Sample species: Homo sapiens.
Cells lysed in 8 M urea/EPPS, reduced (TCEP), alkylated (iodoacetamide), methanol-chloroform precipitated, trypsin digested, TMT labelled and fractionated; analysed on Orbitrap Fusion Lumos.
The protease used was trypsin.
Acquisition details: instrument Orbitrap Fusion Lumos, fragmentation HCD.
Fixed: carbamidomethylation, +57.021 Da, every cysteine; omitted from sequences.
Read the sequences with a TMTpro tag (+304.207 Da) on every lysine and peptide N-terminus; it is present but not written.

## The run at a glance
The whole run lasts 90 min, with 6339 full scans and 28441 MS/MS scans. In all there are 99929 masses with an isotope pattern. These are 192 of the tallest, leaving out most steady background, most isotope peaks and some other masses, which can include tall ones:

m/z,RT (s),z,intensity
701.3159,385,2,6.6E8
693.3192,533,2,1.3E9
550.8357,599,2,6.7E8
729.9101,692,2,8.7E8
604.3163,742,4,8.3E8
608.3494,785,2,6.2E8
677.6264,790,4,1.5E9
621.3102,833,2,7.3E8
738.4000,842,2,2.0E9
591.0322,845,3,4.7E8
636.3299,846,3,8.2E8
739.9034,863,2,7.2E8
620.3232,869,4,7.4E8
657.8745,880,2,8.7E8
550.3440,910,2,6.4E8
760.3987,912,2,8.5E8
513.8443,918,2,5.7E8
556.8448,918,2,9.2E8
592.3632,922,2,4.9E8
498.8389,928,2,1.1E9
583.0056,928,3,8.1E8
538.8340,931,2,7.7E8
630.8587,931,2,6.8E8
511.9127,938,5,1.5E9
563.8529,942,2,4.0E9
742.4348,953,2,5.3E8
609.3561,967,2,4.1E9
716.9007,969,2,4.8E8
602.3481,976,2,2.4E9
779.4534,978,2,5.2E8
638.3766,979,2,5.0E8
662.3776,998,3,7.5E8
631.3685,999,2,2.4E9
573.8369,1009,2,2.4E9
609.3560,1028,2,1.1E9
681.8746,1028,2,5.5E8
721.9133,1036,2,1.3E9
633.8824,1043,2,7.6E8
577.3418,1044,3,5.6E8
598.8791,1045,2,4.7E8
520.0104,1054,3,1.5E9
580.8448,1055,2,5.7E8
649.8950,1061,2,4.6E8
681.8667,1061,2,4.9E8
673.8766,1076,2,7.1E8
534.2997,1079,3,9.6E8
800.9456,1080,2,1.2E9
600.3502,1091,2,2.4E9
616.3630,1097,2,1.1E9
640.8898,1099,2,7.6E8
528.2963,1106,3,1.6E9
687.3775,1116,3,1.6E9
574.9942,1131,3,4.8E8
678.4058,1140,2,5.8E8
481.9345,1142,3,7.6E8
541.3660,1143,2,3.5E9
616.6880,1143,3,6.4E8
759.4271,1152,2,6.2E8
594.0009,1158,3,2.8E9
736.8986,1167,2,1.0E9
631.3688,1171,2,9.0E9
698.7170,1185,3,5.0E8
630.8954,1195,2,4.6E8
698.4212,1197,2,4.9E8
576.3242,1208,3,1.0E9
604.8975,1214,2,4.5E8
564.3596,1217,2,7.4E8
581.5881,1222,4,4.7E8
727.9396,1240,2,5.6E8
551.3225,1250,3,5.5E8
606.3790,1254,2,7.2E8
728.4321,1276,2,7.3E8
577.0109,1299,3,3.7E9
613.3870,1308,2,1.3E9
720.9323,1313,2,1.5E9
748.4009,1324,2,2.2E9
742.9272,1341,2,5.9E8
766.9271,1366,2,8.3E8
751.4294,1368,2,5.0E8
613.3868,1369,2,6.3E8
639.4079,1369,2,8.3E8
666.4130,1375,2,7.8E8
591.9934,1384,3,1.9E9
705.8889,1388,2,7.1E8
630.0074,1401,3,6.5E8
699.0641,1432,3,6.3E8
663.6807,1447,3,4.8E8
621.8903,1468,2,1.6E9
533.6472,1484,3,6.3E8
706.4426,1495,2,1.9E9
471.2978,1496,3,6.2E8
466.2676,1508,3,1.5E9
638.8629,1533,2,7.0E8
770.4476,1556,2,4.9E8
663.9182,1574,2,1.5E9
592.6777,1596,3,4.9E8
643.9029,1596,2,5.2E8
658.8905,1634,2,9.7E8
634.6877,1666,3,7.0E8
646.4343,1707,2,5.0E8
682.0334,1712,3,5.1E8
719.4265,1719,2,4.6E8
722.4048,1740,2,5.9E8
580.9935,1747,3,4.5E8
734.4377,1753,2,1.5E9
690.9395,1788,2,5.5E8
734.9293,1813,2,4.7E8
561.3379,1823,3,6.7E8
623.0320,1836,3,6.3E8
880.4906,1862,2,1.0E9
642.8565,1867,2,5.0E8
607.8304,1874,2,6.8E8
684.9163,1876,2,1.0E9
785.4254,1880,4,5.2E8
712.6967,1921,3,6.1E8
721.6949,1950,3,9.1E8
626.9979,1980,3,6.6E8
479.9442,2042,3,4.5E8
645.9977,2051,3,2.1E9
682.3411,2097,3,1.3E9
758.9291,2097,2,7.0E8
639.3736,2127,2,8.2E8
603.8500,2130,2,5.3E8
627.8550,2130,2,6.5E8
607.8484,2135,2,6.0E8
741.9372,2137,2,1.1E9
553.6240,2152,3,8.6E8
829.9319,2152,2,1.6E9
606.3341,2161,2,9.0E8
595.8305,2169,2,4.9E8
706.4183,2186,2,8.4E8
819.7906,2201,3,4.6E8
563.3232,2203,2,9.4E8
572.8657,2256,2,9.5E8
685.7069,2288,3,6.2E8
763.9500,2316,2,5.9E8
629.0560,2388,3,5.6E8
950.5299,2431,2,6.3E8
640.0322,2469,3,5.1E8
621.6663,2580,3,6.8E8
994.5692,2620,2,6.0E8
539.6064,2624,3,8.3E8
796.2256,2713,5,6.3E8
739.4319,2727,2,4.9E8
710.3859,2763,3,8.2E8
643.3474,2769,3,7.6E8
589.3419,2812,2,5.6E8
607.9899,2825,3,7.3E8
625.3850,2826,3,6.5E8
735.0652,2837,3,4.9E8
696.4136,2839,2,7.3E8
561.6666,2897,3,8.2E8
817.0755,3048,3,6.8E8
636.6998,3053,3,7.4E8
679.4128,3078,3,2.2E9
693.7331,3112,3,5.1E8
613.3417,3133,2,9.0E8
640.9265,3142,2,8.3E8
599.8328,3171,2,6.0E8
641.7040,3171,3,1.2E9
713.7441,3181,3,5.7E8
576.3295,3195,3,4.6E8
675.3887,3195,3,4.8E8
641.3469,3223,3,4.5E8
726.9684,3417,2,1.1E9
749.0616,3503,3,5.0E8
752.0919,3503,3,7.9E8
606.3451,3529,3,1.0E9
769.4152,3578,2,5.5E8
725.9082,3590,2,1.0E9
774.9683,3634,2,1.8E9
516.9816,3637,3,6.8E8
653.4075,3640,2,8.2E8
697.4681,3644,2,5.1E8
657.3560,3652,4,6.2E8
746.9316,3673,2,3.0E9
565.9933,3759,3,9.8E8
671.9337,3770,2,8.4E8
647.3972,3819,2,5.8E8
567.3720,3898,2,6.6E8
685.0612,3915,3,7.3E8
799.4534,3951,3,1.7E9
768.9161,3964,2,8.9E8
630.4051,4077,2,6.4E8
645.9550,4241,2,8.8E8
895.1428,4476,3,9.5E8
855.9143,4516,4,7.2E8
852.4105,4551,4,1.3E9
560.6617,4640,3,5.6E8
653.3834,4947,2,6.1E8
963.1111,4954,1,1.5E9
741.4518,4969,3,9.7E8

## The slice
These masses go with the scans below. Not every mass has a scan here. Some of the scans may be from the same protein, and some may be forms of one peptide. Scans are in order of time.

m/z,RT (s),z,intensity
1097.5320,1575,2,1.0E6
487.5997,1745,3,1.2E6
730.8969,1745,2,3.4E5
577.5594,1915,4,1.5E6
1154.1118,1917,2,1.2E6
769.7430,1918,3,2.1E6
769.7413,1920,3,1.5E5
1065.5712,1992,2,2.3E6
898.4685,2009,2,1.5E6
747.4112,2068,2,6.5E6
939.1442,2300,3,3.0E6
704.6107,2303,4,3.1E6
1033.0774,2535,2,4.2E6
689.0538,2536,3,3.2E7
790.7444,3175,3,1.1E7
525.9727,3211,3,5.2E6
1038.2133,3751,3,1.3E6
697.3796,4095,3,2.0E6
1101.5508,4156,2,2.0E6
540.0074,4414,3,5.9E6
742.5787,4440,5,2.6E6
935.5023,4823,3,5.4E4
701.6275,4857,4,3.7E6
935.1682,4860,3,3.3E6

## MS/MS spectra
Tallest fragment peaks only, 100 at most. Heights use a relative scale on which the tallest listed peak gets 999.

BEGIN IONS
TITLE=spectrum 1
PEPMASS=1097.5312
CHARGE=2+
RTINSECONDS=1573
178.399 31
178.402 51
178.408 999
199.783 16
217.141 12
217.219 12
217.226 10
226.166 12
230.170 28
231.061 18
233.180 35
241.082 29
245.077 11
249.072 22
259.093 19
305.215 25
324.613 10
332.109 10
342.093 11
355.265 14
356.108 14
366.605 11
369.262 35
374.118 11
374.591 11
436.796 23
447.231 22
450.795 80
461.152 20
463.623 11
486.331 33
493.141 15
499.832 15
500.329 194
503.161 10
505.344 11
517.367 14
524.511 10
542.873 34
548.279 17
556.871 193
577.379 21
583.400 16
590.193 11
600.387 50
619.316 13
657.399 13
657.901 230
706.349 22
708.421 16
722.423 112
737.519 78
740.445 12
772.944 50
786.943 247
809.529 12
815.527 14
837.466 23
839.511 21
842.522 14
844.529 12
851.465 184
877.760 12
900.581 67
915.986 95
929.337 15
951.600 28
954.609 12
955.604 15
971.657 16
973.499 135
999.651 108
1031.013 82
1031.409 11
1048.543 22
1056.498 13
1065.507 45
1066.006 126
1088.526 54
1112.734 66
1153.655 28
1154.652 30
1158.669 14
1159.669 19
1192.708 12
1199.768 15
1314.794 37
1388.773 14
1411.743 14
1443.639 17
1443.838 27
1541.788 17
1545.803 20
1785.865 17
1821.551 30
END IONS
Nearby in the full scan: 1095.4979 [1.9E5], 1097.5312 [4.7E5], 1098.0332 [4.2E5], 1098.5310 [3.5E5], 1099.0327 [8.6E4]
Candidates, best first: {"KYVISDEEEEDDD": 0.99}
Source protein: RNA polymerase-associated protein LEO1 (LEO1, Q8WVC0)
Matched peaks: 786.943: b8++ | 657.901: b6++ | 851.465: b9++ | 973.499: b11++ | 722.423: b7++ | 999.651: b3 | 915.986: b10++ | 1031.013: b12++ | 737.519: b1 | 900.581: b2 | 1112.734: b4 | 1088.526: prec-H2O++ | 1314.794: b6 | 1443.838: b7 | 305.215: cleaved tag | 249.072: y2 | 461.152: internal SDEE | 231.061: y2-H2O | 971.657: a3 | 1199.768: b5 | 493.141: y4 | 356.108: internal DEE-H2O | 374.118: internal DEE | 503.161: internal DEEE | 332.109: internal SDE

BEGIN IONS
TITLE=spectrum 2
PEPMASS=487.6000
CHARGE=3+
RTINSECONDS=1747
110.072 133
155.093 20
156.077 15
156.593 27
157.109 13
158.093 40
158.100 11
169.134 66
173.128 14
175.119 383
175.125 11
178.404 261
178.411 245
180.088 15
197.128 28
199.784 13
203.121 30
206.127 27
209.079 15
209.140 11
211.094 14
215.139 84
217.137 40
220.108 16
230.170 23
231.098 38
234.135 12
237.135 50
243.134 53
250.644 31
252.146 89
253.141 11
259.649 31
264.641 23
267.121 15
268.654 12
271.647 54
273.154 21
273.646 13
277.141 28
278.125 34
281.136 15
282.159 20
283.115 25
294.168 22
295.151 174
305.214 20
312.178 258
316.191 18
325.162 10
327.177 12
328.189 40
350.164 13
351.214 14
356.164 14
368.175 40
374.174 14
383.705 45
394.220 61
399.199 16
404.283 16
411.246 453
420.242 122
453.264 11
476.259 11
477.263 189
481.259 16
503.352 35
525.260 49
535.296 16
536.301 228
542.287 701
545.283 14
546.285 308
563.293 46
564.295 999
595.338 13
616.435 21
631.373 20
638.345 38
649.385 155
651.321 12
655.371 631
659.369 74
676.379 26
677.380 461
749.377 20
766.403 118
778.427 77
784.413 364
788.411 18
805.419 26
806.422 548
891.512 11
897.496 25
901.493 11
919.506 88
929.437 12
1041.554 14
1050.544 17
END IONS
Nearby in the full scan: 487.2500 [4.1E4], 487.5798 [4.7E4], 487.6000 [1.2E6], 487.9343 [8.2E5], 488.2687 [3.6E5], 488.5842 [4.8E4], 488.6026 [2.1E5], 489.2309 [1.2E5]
Candidates, best first: {"DGSLELMVHR": 0.99}
Source protein: Lysosomal alpha-mannosidase (MAN2B1, O00754)
Matched peaks: 564.295: b3 | 542.287: y4 | 655.371: y5 | 806.422: b5 | 677.380: b4 | 411.246: y3 | 175.119: y1 | 784.413: y6 | 546.285: b3-H2O | 312.178: y2 | 536.301: a3 | 477.263: b2 | 295.151: y2-NH3 | 649.385: a4 | 110.072: imm H | 420.242: b1 | 766.403: y6-H2O | 919.506: b6 | 215.139: internal LE-CO | 778.427: a5 | 659.369: b4-H2O | 394.220: y3-NH3 | 271.647: y4++ | 243.134: internal LE | 237.135: internal VH | 525.260: y4-NH3 | 383.705: y6-H2O++ | 368.175: internal MVH | 328.189: y5++ | 158.093: y1-NH3 | 638.345: y5-NH3 | 206.127: y3++ | 156.593: y2++ | 897.496: y7 | 294.168: y2-H2O | 305.214: cleaved tag | 788.411: b5-H2O | 1050.544: b7 | 481.259: internal LMVH | 356.164: internal ELM-H2O | 1041.554: y9 | 374.174: internal ELM | 157.109: y1-H2O | 891.512: a6 | 209.140: internal VH-CO | 901.493: b6-H2O

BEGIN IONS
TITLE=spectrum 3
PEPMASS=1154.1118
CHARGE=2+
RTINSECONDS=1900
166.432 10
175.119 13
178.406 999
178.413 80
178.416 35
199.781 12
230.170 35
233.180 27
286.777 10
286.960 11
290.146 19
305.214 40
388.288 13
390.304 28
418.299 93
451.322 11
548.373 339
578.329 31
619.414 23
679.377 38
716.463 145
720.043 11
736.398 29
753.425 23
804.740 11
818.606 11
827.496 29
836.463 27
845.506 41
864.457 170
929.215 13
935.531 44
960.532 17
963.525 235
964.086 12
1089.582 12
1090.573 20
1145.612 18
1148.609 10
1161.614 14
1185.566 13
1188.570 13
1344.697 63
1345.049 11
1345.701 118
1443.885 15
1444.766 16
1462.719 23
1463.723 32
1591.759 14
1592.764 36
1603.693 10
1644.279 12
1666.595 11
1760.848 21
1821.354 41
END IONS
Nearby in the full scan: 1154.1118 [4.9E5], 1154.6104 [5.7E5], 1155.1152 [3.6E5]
Candidates, best first: {"ICTGQVPSAEDEPAPK": 0.99}
Source protein: Death-inducer obliterator 1 (DIDO1, Q9BTC0)
Matched peaks: 548.373: y2 | 963.525: b6 | 864.457: b5 | 716.463: y4 | 418.299: b1 | 1344.697: y10 | 935.531: a6 | 845.506: y5 | 305.214: cleaved tag | 679.377: b3 | 1463.723: b11 isotope | 578.329: b2 | 736.398: b4 | 827.496: y5-H2O | 390.304: a1 | 836.463: a5 | 619.414: y3 | 1462.719: b11 | 960.532: y6 | 1591.759: b12 | 1089.582: y7 | 451.322: y1

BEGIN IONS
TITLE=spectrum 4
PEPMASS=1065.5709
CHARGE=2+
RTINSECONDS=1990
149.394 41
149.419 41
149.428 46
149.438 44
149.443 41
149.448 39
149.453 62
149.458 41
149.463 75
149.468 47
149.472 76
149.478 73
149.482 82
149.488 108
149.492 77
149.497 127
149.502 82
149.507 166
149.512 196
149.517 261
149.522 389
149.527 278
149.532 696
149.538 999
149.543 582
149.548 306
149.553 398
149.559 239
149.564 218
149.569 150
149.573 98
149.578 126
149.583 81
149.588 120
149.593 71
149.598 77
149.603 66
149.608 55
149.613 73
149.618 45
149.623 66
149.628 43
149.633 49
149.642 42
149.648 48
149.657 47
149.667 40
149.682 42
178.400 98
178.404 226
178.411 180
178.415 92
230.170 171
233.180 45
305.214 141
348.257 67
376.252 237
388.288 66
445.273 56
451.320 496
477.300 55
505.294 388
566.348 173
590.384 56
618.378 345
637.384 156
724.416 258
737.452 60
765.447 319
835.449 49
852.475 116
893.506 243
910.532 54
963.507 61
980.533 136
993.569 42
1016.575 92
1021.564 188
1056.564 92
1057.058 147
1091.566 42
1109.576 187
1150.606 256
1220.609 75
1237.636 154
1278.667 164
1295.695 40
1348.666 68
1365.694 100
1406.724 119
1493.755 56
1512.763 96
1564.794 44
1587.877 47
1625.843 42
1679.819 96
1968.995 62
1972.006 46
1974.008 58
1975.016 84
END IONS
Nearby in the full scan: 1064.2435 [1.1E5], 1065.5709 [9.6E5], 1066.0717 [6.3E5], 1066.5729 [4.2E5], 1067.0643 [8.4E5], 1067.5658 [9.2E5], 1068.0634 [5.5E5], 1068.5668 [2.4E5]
Candidates, best first: {"AELFQQEQQSADK": 0.99}
Source protein: Death-inducer obliterator 1 (DIDO1, Q9BTC0)
Matched peaks: 451.320: y1 | 505.294: b2 | 618.378: b3 | 765.447: b4 | 724.416: y4 | 1150.606: b7 | 893.506: b5 | 376.252: b1 | 1021.564: b6 | 1109.576: y7 | 566.348: y2 | 1278.667: b8 | 637.384: y3 | 1237.636: y8 | 1057.058: prec-NH3++ | 305.214: cleaved tag | 980.533: y6 | 1406.724: b9 | 852.475: y5 | 1365.694: y9 | 1679.819: b12 | 1512.763: y10 | 1056.564: prec-H2O++ | 1220.609: y8-NH3 | 1348.666: y9-NH3 | 348.257: a1 | 963.507: y6-NH3 | 737.452: a4 | 1493.755: b10 | 590.384: a3 | 477.300: a2 | 835.449: y5-NH3 | 1564.794: b11 | 1625.843: y11 | 993.569: a6 | 1091.566: y7-H2O

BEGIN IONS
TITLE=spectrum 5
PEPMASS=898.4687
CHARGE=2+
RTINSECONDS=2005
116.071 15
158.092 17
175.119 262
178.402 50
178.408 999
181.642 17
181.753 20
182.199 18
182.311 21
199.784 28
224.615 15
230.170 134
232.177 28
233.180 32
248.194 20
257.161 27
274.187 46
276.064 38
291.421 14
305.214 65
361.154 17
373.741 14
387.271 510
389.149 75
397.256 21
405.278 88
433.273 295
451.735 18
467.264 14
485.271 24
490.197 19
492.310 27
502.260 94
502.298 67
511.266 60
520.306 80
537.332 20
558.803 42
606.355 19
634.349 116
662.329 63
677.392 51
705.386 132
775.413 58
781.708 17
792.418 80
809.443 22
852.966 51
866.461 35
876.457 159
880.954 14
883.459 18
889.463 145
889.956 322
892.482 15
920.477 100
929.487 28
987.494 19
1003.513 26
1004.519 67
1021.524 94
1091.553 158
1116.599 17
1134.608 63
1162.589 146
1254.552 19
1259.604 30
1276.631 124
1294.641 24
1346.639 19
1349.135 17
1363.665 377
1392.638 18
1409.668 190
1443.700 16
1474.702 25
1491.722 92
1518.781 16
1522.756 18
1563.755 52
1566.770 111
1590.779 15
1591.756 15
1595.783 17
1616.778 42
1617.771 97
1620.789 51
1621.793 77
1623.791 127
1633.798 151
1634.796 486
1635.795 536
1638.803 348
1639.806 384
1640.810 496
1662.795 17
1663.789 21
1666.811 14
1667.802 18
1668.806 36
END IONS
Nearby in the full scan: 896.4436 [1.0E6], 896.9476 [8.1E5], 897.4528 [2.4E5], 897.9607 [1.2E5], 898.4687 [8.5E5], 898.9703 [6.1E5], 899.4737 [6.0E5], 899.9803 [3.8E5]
Candidates, best first: {"QSNASQTLCDIVR": 0.99}
Source protein: Serine/threonine-protein phosphatase 6 regulatory subunit 2 (PPP6R2, O75170)
Matched peaks: 387.271: y3 | 1363.665: y12 | 889.956: prec-NH3++ | 433.273: b1 | 175.119: y1 | 1409.668: b10 | 876.457: y7 | 1091.553: y9 | 1162.589: y10 | 889.463: prec-H2O++ | 705.386: b4 | 1276.631: y11 | 634.349: b3 | 920.477: b6 | 1021.524: b7 | 405.278: a1 | 520.306: b2 | 792.418: b5 | 389.149: internal LCD | 1004.519: y8 | 502.298: y4 | 305.214: cleaved tag | 1134.608: b8 | 662.329: y5 | 775.413: y6 | 677.392: a4 | 274.187: y2 | 276.064: internal CD | 1259.604: y11-NH3 | 257.161: y2-NH3 | 492.310: a2 | 1003.513: b7-H2O | 485.271: y4-NH3 | 1294.641: b9 | 987.494: y8-NH3 | 490.197: internal TLCD | 606.355: a3 | 1346.639: y12-NH3 | 1522.756: b11 | 1392.638: b10-NH3 | 158.092: y1-NH3 | 1116.599: b8-H2O | 892.482: a6

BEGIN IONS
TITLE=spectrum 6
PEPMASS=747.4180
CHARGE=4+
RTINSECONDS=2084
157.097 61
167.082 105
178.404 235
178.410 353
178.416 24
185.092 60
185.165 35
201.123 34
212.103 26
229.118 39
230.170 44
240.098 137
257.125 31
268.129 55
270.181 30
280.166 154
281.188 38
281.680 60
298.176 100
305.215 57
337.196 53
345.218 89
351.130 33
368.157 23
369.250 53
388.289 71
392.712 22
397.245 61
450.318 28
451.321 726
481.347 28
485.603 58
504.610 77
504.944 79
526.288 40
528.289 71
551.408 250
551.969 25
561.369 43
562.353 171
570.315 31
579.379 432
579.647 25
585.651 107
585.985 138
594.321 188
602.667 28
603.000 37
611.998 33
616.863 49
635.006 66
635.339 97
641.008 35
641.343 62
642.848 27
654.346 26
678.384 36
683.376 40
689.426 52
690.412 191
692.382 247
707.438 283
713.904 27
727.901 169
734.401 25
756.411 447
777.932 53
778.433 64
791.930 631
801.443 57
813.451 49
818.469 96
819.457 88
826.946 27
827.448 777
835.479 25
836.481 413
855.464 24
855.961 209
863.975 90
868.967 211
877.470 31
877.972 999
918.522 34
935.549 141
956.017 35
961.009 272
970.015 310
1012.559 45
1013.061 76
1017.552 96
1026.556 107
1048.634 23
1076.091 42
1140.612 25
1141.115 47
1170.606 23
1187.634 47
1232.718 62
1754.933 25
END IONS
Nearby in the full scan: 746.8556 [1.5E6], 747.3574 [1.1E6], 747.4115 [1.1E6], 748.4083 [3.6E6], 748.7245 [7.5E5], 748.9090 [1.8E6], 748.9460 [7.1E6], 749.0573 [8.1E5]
Candidates, best first: {"NSVERPAEPVAGAATPSLVEQQK": 0.99}
Source protein: Death-inducer obliterator 1 (DIDO1, Q9BTC0)
Matched peaks: 877.972: b15++ | 827.448: b14++ | 451.321: y1 | 791.930: b13++ | 756.411: b12++ | 579.379: y2 | 836.481: y4 | 970.015: b17++ | 707.438: y3 | 961.009: b17-H2O++ | 692.382: b10++ | 868.967: b15-H2O++ | 690.412: y3-NH3 | 594.321: b8++ | 562.353: y2-NH3 | 727.901: b11++ | 280.166: internal PSL-H2O | 935.549: y5 | 1026.556: b18++ | 167.082: internal PS-H2O | 298.176: internal PSL | 1017.552: b18-H2O++ | 818.469: y4-H2O | 819.457: y4-NH3 | 1232.718: y8 | 157.097: internal PS-CO | 397.245: internal PSLV | 281.680: y2-NH3++ | 185.092: internal PS | 305.215: cleaved tag | 689.426: y3-H2O | 616.863: y8++ | 1141.115: b20++ isotope | 1187.634: b8 | 561.369: y2-H2O | 1076.091: b19++ | 526.288: internal PSLVE | 683.376: b10-H2O++ | 229.118: internal VE | 201.123: internal SL | 918.522: y5-NH3 | 257.125: internal QQ | 642.848: b9++ | 654.346: internal PSLVEQ | 1140.612: b20++ | 1754.933: b15 | 734.401: b4 | 1048.634: y6 | 1170.606: b8-NH3

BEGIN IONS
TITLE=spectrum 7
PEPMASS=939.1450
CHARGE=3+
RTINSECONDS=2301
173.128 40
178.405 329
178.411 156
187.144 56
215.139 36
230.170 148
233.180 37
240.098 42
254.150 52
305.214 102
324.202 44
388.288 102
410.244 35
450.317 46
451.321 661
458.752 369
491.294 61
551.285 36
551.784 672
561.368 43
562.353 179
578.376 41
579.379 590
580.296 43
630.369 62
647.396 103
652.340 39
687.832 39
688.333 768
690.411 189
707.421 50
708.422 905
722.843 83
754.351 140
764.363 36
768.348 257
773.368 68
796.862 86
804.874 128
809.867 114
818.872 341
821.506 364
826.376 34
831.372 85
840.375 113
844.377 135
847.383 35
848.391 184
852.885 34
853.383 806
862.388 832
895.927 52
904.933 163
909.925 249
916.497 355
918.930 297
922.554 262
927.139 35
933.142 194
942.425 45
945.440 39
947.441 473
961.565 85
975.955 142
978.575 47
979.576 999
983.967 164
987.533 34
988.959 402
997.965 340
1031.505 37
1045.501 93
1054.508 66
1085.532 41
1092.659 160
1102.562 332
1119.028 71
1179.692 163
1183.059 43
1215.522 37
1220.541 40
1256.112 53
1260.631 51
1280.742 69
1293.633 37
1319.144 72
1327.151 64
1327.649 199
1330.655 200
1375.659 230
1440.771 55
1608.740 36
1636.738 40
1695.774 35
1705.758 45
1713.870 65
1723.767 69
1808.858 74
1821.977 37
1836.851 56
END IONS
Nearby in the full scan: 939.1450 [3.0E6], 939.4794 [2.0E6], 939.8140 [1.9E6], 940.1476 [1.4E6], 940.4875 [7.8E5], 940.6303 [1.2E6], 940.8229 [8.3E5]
Candidates, best first: {"WRPGDADGTDCTSIGTIEQK": 0.99}
Source protein: Death-inducer obliterator 1 (DIDO1, Q9BTC0)
Matched peaks: 979.576: y6 | 708.422: y3 | 862.388: b13++ | 853.383: b13-H2O++ | 688.333: b10++ | 551.784: b7++ | 451.321: y1 | 579.379: y2 | 947.441: b15++ | 988.959: b16-H2O++ | 458.752: b5++ | 821.506: y4 | 916.497: b5 | 818.872: b12++ | 997.965: b16++ | 1102.562: b7 | 918.930: b14++ | 922.554: y5 | 768.348: b11++ | 909.925: b14-H2O++ | 1375.659: b10 | 933.142: prec-H2O+++ | 690.411: y3-H2O | 562.353: y2-NH3 | 1179.692: y8 | 1092.659: y7 | 809.867: b12-H2O++ | 647.396: b2 | 305.214: cleaved tag | 1045.501: b17-H2O++ | 961.565: y6-H2O | 1808.858: a14 | 1119.028: b18++ | 1280.742: y9 | 1723.767: b13 | 1054.508: b17++ | 1713.870: y13 | 630.369: b2-NH3 | 491.294: b1 | 187.144: internal TI-CO | 1836.851: b14 | 1440.771: y10 | 1260.631: b9 | 1705.758: b13-H2O | 324.202: b2++ | 561.368: y2-H2O | 1183.059: b19++ | 580.296: b8++ | 1085.532: b7-NH3 | 1636.738: b12 | 1608.740: a12 | 215.139: internal TI | 1695.774: a13 | 987.533: b6

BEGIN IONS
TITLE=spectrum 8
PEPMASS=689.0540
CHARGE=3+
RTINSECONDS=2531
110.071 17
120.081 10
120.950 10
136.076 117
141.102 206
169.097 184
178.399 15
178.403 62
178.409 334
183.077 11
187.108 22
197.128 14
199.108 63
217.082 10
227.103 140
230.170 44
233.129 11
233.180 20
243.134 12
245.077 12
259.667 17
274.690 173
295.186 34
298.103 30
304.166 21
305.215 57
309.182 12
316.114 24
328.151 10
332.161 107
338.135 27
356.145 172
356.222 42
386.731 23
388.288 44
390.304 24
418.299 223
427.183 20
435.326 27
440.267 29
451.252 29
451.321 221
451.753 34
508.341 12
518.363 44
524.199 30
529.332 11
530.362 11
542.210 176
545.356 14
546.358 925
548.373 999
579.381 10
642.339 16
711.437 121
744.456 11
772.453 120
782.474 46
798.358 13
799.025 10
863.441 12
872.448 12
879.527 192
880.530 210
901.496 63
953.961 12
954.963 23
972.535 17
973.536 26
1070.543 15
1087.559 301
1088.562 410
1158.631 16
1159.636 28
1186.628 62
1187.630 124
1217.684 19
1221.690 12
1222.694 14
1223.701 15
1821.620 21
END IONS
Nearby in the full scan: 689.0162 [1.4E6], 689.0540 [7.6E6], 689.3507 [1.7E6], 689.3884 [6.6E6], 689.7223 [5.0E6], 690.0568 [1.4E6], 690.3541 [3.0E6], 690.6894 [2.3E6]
Candidates, best first: {"LQPEEADVPAYPK": 0.99}
Source protein: Death-inducer obliterator 1 (DIDO1, Q9BTC0)
Matched peaks: 548.373: y2 | 546.358: b2 | 1087.559: b7 | 418.299: b1 | 451.321: y1 | 880.530: y5 isotope | 141.102: internal PA-CO | 879.527: y5 | 169.097: internal PA | 542.210: internal PEEAD | 274.690: y2++ | 356.145: internal PEE | 227.103: internal PE | 711.437: y3 | 772.453: b4 | 136.076: imm Y | 332.161: internal PAY | 901.496: b5 | 199.108: internal PE-CO | 1186.628: b8 | 305.215: cleaved tag | 782.474: y4 | 518.363: a2 | 356.222: y3++ | 298.103: internal EAD-H2O | 440.267: y5++ | 338.135: internal PEE-H2O | 390.304: a1 | 316.114: internal EAD | 427.183: internal PEEA | 972.535: b6 | 1158.631: a8 | 1070.543: b7-NH3 | 197.128: internal VP | 530.362: y2-H2O | 744.456: a4 | 529.332: b2-NH3

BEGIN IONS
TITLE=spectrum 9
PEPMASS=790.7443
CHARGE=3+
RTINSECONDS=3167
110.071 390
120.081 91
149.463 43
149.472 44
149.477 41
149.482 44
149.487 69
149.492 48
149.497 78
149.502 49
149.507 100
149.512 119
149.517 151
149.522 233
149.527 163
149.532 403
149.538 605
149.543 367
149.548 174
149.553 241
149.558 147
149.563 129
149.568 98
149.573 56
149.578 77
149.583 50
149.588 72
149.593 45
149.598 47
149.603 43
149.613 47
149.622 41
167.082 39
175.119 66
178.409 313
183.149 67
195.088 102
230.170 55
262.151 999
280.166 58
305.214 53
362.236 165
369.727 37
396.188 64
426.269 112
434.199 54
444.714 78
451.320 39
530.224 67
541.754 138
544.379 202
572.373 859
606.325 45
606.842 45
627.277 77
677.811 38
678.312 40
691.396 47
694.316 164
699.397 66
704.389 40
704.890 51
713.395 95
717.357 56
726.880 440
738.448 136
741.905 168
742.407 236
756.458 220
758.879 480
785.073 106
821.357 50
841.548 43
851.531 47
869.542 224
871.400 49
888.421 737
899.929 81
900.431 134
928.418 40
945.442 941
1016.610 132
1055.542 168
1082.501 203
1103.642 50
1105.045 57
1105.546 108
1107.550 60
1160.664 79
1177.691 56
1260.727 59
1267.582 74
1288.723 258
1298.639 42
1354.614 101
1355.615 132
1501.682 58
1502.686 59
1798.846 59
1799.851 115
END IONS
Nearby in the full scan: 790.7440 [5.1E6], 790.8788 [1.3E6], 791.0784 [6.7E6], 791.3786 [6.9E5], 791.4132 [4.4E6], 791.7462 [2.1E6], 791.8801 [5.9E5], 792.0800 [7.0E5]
Candidates, best first: {"GPIPSLFSGQHGPPPYGDSR": 0.99}
Source protein: Death-inducer obliterator 1 (DIDO1, Q9BTC0)
Matched peaks: 262.151: y2 | 945.442: y9 | 572.373: b3 | 888.421: y8 | 110.071: imm H | 1288.723: b10 | 742.407: b12++ isotope | 869.542: b6 | 756.458: b5 | 1082.501: y10 | 544.379: a3 | 741.905: b12++ | 362.236: b1 | 694.316: y6 | 541.754: y10++ | 738.448: b5-H2O | 900.431: y17++ isotope | 1355.615: y13 isotope | 1016.610: b7 | 1799.851: y17 isotope | 785.073: prec-NH3+++ | 195.088: internal HG | 1354.614: y13 | 713.395: b11++ | 120.081: imm F | 899.929: y17++ | 1160.664: b9 | 444.714: y8++ | 627.277: internal PPPYGD | 1267.582: y12 | 530.224: internal PPYGD | 175.119: y1 | 396.188: y7++ | 1502.686: y14 isotope | 1260.727: a10 | 1798.846: y17 | 1501.682: y14 | 434.199: y4 | 305.214: cleaved tag | 704.890: b11-H2O++ isotope | 1103.642: b8 | 871.400: y8-NH3 | 851.531: b6-H2O | 841.548: a6 | 704.389: b11-H2O++ | 678.312: y13++ isotope | 928.418: y9-NH3 | 677.811: y13++

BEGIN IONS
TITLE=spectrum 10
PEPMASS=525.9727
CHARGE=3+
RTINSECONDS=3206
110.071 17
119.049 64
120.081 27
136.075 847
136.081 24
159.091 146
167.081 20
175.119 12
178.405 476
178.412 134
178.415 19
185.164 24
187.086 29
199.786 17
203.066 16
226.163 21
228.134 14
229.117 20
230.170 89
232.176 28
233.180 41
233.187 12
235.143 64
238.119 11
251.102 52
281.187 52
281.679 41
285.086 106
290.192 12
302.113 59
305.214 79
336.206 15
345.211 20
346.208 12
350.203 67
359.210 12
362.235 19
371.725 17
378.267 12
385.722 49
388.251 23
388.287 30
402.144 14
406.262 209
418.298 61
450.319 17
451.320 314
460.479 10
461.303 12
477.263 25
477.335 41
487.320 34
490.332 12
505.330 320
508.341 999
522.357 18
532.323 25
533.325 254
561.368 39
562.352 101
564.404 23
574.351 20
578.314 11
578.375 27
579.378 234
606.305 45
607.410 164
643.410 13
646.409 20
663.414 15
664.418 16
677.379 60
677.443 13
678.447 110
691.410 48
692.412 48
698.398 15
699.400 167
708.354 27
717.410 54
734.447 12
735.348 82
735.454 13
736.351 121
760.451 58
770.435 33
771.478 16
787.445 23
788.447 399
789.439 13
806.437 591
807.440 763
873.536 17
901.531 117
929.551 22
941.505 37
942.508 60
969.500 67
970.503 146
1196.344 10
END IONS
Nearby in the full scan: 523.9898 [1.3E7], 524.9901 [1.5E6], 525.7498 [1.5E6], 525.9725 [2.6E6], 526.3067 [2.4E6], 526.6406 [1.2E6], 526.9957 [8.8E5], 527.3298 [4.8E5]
Candidates, best first: {"TVWDYVGK": 0.99}
Source protein: Death-inducer obliterator 1 (DIDO1, Q9BTC0)
Matched peaks: 508.341: y2 | 136.075: imm Y | 806.437: b4 | 505.330: b2 | 451.320: y1 | 406.262: b1 | 607.410: y3 | 159.091: imm W | 305.214: cleaved tag | 969.500: b5 | 302.113: internal WD | 691.410: b3 | 477.335: a2 | 941.505: a5 | 487.320: b2-H2O | 226.163: y1++ | 663.414: a3 | 378.267: a1 | 490.332: y2-H2O

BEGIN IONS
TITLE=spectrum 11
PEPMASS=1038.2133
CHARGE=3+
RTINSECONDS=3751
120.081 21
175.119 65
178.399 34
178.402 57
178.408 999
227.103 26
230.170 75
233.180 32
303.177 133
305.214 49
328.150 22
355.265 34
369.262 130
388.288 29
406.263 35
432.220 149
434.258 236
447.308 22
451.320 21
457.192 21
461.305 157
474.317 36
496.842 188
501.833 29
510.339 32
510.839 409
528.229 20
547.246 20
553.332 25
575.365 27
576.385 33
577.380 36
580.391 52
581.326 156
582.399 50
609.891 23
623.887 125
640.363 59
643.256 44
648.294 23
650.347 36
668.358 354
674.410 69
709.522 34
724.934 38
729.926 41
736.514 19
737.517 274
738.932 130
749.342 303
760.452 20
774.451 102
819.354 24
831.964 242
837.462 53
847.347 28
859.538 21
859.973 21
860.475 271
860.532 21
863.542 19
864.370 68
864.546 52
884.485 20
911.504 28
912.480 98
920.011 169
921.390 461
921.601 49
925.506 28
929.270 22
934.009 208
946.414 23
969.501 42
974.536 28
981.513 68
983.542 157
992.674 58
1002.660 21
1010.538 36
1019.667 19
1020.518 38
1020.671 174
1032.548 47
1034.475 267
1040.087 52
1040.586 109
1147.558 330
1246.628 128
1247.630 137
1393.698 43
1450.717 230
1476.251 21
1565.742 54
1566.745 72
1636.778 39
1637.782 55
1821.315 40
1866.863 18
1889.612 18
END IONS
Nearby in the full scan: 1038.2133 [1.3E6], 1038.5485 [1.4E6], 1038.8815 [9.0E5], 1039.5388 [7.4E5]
Candidates, best first: {"KPSVPETEADGFVLLGDTTDEQR": 0.99}
Source protein: UBAP1-MVB12-associated (UMA)-domain containing protein 1 (UMAD1, C9J7I0)
Matched peaks: 921.390: y8 | 510.839: b4++ | 1147.558: y10 | 749.342: y6 | 737.517: b1 | 860.475: b11++ | 1034.475: y9 | 831.964: b10++ | 1450.717: y13 | 934.009: b12++ | 1020.671: b4 | 461.305: b3++ | 983.542: b13++ | 432.220: y3 | 1247.630: y11 isotope | 303.177: y2 | 369.262: b1++ | 738.932: b8++ | 1246.628: y11 | 623.887: b6++ | 1040.586: b14++ isotope | 774.451: b9++ | 1566.745: y14 isotope | 674.410: b7++ | 864.370: y7 | 175.119: y1 | 992.674: a4 | 1637.782: y15 isotope | 1565.742: y14 | 1040.087: b14++ | 305.214: cleaved tag | 921.601: b3 | 1032.548: prec-NH3+++ | 643.256: internal PETEAD | 1393.698: y12 | 729.926: b8-H2O++ | 1636.778: y15 | 709.522: a1 | 501.833: b4-H2O++ | 847.347: y7-NH3 | 974.536: b13-H2O++ | 227.103: internal PE | 648.294: y5 | 328.150: internal PET | 120.081: imm F | 1002.660: b4-H2O | 457.192: internal PETE | 547.246: y4 | 528.229: internal PETEA | 1866.863: y17

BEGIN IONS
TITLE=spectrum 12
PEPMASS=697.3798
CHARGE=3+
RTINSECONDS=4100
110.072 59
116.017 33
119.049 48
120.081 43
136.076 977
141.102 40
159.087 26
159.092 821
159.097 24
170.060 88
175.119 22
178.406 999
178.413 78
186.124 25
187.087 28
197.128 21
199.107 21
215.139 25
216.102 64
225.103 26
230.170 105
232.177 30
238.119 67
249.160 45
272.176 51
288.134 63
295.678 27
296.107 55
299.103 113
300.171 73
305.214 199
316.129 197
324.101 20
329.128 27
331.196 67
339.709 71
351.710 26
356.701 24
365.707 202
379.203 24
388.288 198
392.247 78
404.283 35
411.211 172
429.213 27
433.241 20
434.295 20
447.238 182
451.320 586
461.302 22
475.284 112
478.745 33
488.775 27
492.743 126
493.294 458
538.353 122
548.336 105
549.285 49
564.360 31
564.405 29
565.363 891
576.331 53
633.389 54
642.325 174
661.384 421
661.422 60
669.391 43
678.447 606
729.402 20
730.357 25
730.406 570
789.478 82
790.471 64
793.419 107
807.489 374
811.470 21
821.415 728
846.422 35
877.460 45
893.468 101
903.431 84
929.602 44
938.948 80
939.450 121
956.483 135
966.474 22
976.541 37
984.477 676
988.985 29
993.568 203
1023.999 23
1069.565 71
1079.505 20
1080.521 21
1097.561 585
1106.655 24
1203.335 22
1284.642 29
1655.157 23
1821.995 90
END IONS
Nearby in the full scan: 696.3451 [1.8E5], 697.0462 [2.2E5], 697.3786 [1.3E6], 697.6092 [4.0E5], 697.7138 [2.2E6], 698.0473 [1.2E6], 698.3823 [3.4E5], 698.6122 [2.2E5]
Candidates, best first: {"STPACYLWELNK": 0.99}
Source protein: Lysosomal alpha-mannosidase (MAN2B1, O00754)
Matched peaks: 136.076: imm Y | 565.363: y2 | 159.092: imm W | 821.415: b5 | 984.477: b6 | 678.447: y3 | 451.320: y1 | 1097.561: b7 | 493.294: b2 | 661.384: b4 | 807.489: y4 | 993.568: y5 | 305.214: cleaved tag | 316.129: internal WE | 956.483: a6 | 475.284: b2-H2O | 793.419: a5 | 548.336: y2-NH3 | 789.478: y4-H2O | 392.247: b1 | 300.171: internal LW | 1069.565: a7 | 790.471: y4-NH3 | 288.134: internal WE-CO | 661.422: y3-NH3 | 296.107: internal CY-CO | 633.389: a4 | 272.176: internal LW-CO | 976.541: y5-NH3 | 429.213: internal LWE | 488.775: y5-NH3++ | 329.128: internal PAC | 1106.655: y6 | 966.474: b6-H2O | 199.107: internal TP | 324.101: internal CY | 434.295: y1-NH3

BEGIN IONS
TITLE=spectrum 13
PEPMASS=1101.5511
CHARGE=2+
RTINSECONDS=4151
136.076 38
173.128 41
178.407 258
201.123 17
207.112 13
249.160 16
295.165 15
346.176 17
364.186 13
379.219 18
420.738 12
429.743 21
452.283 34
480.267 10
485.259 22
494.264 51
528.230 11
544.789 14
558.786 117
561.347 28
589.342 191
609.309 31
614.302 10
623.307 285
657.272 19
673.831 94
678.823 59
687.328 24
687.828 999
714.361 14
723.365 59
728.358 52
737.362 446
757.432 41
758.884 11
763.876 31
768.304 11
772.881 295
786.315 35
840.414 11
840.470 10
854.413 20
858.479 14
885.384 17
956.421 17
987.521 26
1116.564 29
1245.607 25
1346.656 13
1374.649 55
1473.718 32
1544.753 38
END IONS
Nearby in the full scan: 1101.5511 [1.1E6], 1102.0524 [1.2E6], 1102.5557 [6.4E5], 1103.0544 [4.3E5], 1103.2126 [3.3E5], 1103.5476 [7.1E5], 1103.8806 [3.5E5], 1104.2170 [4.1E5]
Candidates, best first: {"FHPATEEEEVAYISLY": 0.99}
Source protein: Death-inducer obliterator 1 (DIDO1, Q9BTC0)
Matched peaks: 687.828: b9++ | 737.362: b10++ | 772.881: b11++ | 623.307: b8++ | 589.342: b2 | 678.823: b9-H2O++ | 1374.649: b9 | 728.358: b10-H2O++ | 757.432: b4 | 173.128: internal IS-CO | 1544.753: b11 | 136.076: imm Y | 452.283: b1 | 1473.718: b10 | 763.876: b11-H2O++ | 1116.564: b7 | 561.347: a2 | 987.521: b6 | 1245.607: b8 | 854.413: b12++ | 657.272: internal PATEEE | 201.123: internal IS | 295.165: y2 | 858.479: b5 | 1346.656: a9 | 364.186: y3-H2O | 528.230: internal PATEE | 614.302: b8-H2O++ | 840.470: b5-H2O

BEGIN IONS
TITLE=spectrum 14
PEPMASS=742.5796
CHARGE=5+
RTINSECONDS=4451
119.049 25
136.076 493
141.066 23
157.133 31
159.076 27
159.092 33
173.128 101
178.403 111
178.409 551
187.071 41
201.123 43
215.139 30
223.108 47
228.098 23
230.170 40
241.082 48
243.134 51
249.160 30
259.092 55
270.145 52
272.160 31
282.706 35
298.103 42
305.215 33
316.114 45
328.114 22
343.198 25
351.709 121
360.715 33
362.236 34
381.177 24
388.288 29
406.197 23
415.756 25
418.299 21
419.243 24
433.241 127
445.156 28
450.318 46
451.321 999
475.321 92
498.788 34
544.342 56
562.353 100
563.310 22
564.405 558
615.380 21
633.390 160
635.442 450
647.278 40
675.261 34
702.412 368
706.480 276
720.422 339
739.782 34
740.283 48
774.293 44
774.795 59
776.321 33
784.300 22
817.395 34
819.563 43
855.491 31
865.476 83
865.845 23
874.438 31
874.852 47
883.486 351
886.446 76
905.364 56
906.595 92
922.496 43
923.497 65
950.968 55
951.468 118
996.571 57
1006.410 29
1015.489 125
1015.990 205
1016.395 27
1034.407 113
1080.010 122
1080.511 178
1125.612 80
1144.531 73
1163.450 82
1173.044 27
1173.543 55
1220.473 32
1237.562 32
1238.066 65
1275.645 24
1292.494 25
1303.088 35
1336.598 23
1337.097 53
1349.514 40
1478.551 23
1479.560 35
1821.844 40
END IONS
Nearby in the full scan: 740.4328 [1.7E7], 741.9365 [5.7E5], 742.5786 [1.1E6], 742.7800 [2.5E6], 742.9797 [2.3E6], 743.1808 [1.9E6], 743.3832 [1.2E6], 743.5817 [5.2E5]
Candidates, best first: {"GLSASYLEPDRYDEEEEGEESISLAAIK": 0.99}
Source protein: RNA polymerase-associated protein LEO1 (LEO1, Q8WVC0)
Matched peaks: 451.321: y1 | 564.405: y2 | 136.076: imm Y | 635.442: y3 | 702.412: b5-H2O | 883.486: b6 | 720.422: b5 | 706.480: y4 | 1015.990: b15++ isotope | 1080.511: b16++ isotope | 633.390: b4 | 1015.489: b15++ | 1080.010: b16++ | 951.468: b14++ isotope | 173.128: internal LS-CO | 562.353: b3 | 475.321: b2 | 906.595: y6 | 865.476: b6-H2O | 1125.612: b8 | 886.446: b13++ | 1144.531: b17++ | 1238.066: b19++ isotope | 996.571: b7 | 544.342: b3-H2O | 950.968: b14++ | 1173.543: b18++ isotope | 259.092: internal EE | 1337.097: b21-NH3++ | 243.134: internal LE | 241.082: internal EE-H2O | 316.114: internal EEG | 819.563: y5 | 201.123: internal LS | 298.103: internal EEG-H2O | 187.071: internal EG | 647.278: internal PDRYD | 282.706: y2++ | 362.236: b1 | 305.215: cleaved tag | 776.321: internal PDRYDE | 1237.562: b19++ | 272.160: internal LSA | 855.491: a6 | 215.139: internal LE-CO | 445.156: internal EEEG | 159.076: internal SA | 1173.044: b18++ | 343.198: internal SLAA | 406.197: internal YLE | 1336.598: b21-H2O++ | 141.066: internal SA-H2O | 615.380: b4-H2O

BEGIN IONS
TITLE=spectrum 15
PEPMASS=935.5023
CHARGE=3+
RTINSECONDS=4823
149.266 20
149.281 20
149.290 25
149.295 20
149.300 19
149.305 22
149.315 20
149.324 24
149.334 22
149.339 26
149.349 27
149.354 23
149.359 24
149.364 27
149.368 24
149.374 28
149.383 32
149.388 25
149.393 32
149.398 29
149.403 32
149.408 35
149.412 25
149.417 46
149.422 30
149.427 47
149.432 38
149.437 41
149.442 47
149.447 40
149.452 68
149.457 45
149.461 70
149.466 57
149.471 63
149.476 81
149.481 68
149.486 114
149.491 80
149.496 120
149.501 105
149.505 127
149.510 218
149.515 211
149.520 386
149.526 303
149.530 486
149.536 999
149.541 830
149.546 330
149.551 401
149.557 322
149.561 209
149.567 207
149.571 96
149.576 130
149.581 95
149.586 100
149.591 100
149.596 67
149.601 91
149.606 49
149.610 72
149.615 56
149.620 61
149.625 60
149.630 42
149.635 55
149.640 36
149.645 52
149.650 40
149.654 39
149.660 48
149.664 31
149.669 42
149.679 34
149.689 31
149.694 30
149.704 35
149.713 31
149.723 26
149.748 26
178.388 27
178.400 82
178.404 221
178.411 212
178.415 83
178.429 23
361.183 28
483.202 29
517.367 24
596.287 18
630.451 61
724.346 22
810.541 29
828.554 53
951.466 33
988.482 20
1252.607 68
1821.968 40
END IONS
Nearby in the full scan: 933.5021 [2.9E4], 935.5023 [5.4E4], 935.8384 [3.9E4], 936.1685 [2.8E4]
Candidates, best first: {"VLLPTPPCGALQPGFPLQHDGER isolated at M+1": 0.30, "none of these": 0.70}
Source protein: Death-inducer obliterator 1 (DIDO1, Q9BTC0), if the peptide is right
Matched peaks: 1252.607: y11 | 630.451: b3 | 828.554: b5 | 951.466: y8 | 810.541: b5-H2O | 361.183: y3 | 517.367: b2 | 988.482: y18++

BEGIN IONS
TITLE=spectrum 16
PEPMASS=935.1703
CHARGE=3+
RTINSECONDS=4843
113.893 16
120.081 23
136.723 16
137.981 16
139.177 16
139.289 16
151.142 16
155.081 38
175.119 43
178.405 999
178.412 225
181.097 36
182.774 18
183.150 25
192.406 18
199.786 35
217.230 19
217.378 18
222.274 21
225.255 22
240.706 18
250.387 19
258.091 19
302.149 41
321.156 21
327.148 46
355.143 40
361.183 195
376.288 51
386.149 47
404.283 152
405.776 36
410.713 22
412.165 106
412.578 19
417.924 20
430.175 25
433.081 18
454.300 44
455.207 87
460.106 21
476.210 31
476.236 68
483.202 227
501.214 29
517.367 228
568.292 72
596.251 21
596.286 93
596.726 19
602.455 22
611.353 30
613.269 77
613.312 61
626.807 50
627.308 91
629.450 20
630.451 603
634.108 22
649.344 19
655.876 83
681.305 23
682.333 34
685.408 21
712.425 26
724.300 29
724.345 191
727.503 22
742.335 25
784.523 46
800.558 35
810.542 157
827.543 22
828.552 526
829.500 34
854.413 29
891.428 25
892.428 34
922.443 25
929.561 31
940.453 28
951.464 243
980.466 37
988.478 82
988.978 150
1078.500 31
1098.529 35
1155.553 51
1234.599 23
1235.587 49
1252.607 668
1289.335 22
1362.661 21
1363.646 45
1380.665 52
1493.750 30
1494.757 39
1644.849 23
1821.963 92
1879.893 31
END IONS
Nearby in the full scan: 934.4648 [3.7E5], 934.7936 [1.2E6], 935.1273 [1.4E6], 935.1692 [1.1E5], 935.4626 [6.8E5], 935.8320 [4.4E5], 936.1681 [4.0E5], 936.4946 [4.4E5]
Candidates, best first: {"VLLPTPPCGALQPGFPLQHDGER": 0.99}
Source protein: Death-inducer obliterator 1 (DIDO1, Q9BTC0)
Matched peaks: 1252.607: y11 | 630.451: b3 | 828.552: b5 | 951.464: y8 | 517.367: b2 | 483.202: internal PPCGA | 361.183: y3 | 810.542: b5-H2O | 404.283: b1 | 988.978: y18++ isotope | 412.165: internal PPCG | 596.286: internal PPCGAL | 988.478: y18++ | 613.269: y5 | 476.236: y8++ | 1380.665: y12 | 1155.553: y10 | 376.288: a1 | 626.807: y11++ | 1235.587: y11-NH3 | 386.149: internal PCGA | 1363.646: y12-NH3 | 175.119: y1 | 302.149: internal PGF | 355.143: internal PPC | 1494.757: y13 isotope | 155.081: internal PG | 181.097: y3++ | 800.558: a5 | 1098.529: y9 | 476.210: y4 | 1493.750: y13 | 854.413: y7 | 724.300: y6-NH3 | 891.428: y16++ | 1234.599: y11-H2O | 120.081: imm F | 727.503: b4 | 602.455: a3 | 1362.661: y12-H2O | 258.091: internal PC

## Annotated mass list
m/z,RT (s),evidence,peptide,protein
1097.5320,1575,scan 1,KYVISDEEEEDDD,LEO1
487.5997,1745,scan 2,DGSLELMVHR,MAN2B1
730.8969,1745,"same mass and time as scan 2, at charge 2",DGSLELMVHR,MAN2B1
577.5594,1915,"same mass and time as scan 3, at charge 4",ICTGQVPSAEDEPAPK,DIDO1
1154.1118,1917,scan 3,ICTGQVPSAEDEPAPK,DIDO1
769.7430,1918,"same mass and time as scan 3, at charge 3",ICTGQVPSAEDEPAPK,DIDO1
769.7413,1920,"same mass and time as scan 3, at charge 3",ICTGQVPSAEDEPAPK,DIDO1
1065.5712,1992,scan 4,AELFQQEQQSADK,DIDO1
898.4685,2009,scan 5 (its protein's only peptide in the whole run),QSNASQTLCDIVR,PPP6R2 (rests on one peptide)
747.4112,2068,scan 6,NSVERPAEPVAGAATPSLVEQQK,DIDO1
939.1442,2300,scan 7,WRPGDADGTDCTSIGTIEQK,DIDO1
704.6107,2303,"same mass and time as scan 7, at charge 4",WRPGDADGTDCTSIGTIEQK,DIDO1
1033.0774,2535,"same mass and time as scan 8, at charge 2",LQPEEADVPAYPK,DIDO1
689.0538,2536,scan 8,LQPEEADVPAYPK,DIDO1
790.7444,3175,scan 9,GPIPSLFSGQHGPPPYGDSR,DIDO1
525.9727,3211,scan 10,TVWDYVGK,DIDO1
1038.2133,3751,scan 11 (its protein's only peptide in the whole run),KPSVPETEADGFVLLGDTTDEQR,UMAD1 (rests on one peptide)
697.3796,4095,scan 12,STPACYLWELNK,MAN2B1
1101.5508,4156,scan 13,FHPATEEEEVAYISLY,DIDO1
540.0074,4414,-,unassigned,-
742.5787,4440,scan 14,GLSASYLEPDRYDEEEEGEESISLAAIK,LEO1
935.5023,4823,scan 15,VLLPTPPCGALQPGFPLQHDGER isolated at M+1 (only a guess),"DIDO1, if the peptide is right"
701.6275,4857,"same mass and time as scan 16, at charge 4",VLLPTPPCGALQPGFPLQHDGER,DIDO1
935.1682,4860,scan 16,VLLPTPPCGALQPGFPLQHDGER,DIDO1

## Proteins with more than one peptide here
- Scans 1 and 14: 2 peptides of RNA polymerase-associated protein LEO1 (LEO1, Q8WVC0). These scans cover residues 564-591 and 654-666 of its 666 residues.
- Scans 2 and 12: 2 peptides of Lysosomal alpha-mannosidase (MAN2B1, O00754). These scans cover residues 354-365 and 806-815 of its 1011 residues.
- Scans 3, 4, 6, 7, 8, 9, 10, 13 and 16: 9 peptides of Death-inducer obliterator 1 (DIDO1, Q9BTC0). These scans cover residues 340-359, 855-870, 1101-1108, 1122-1137, 1218-1230, 1455-1477, 1532-1544, 1658-1680 and 1805-1824 of its 2240 residues. Scan 15 may belong here too.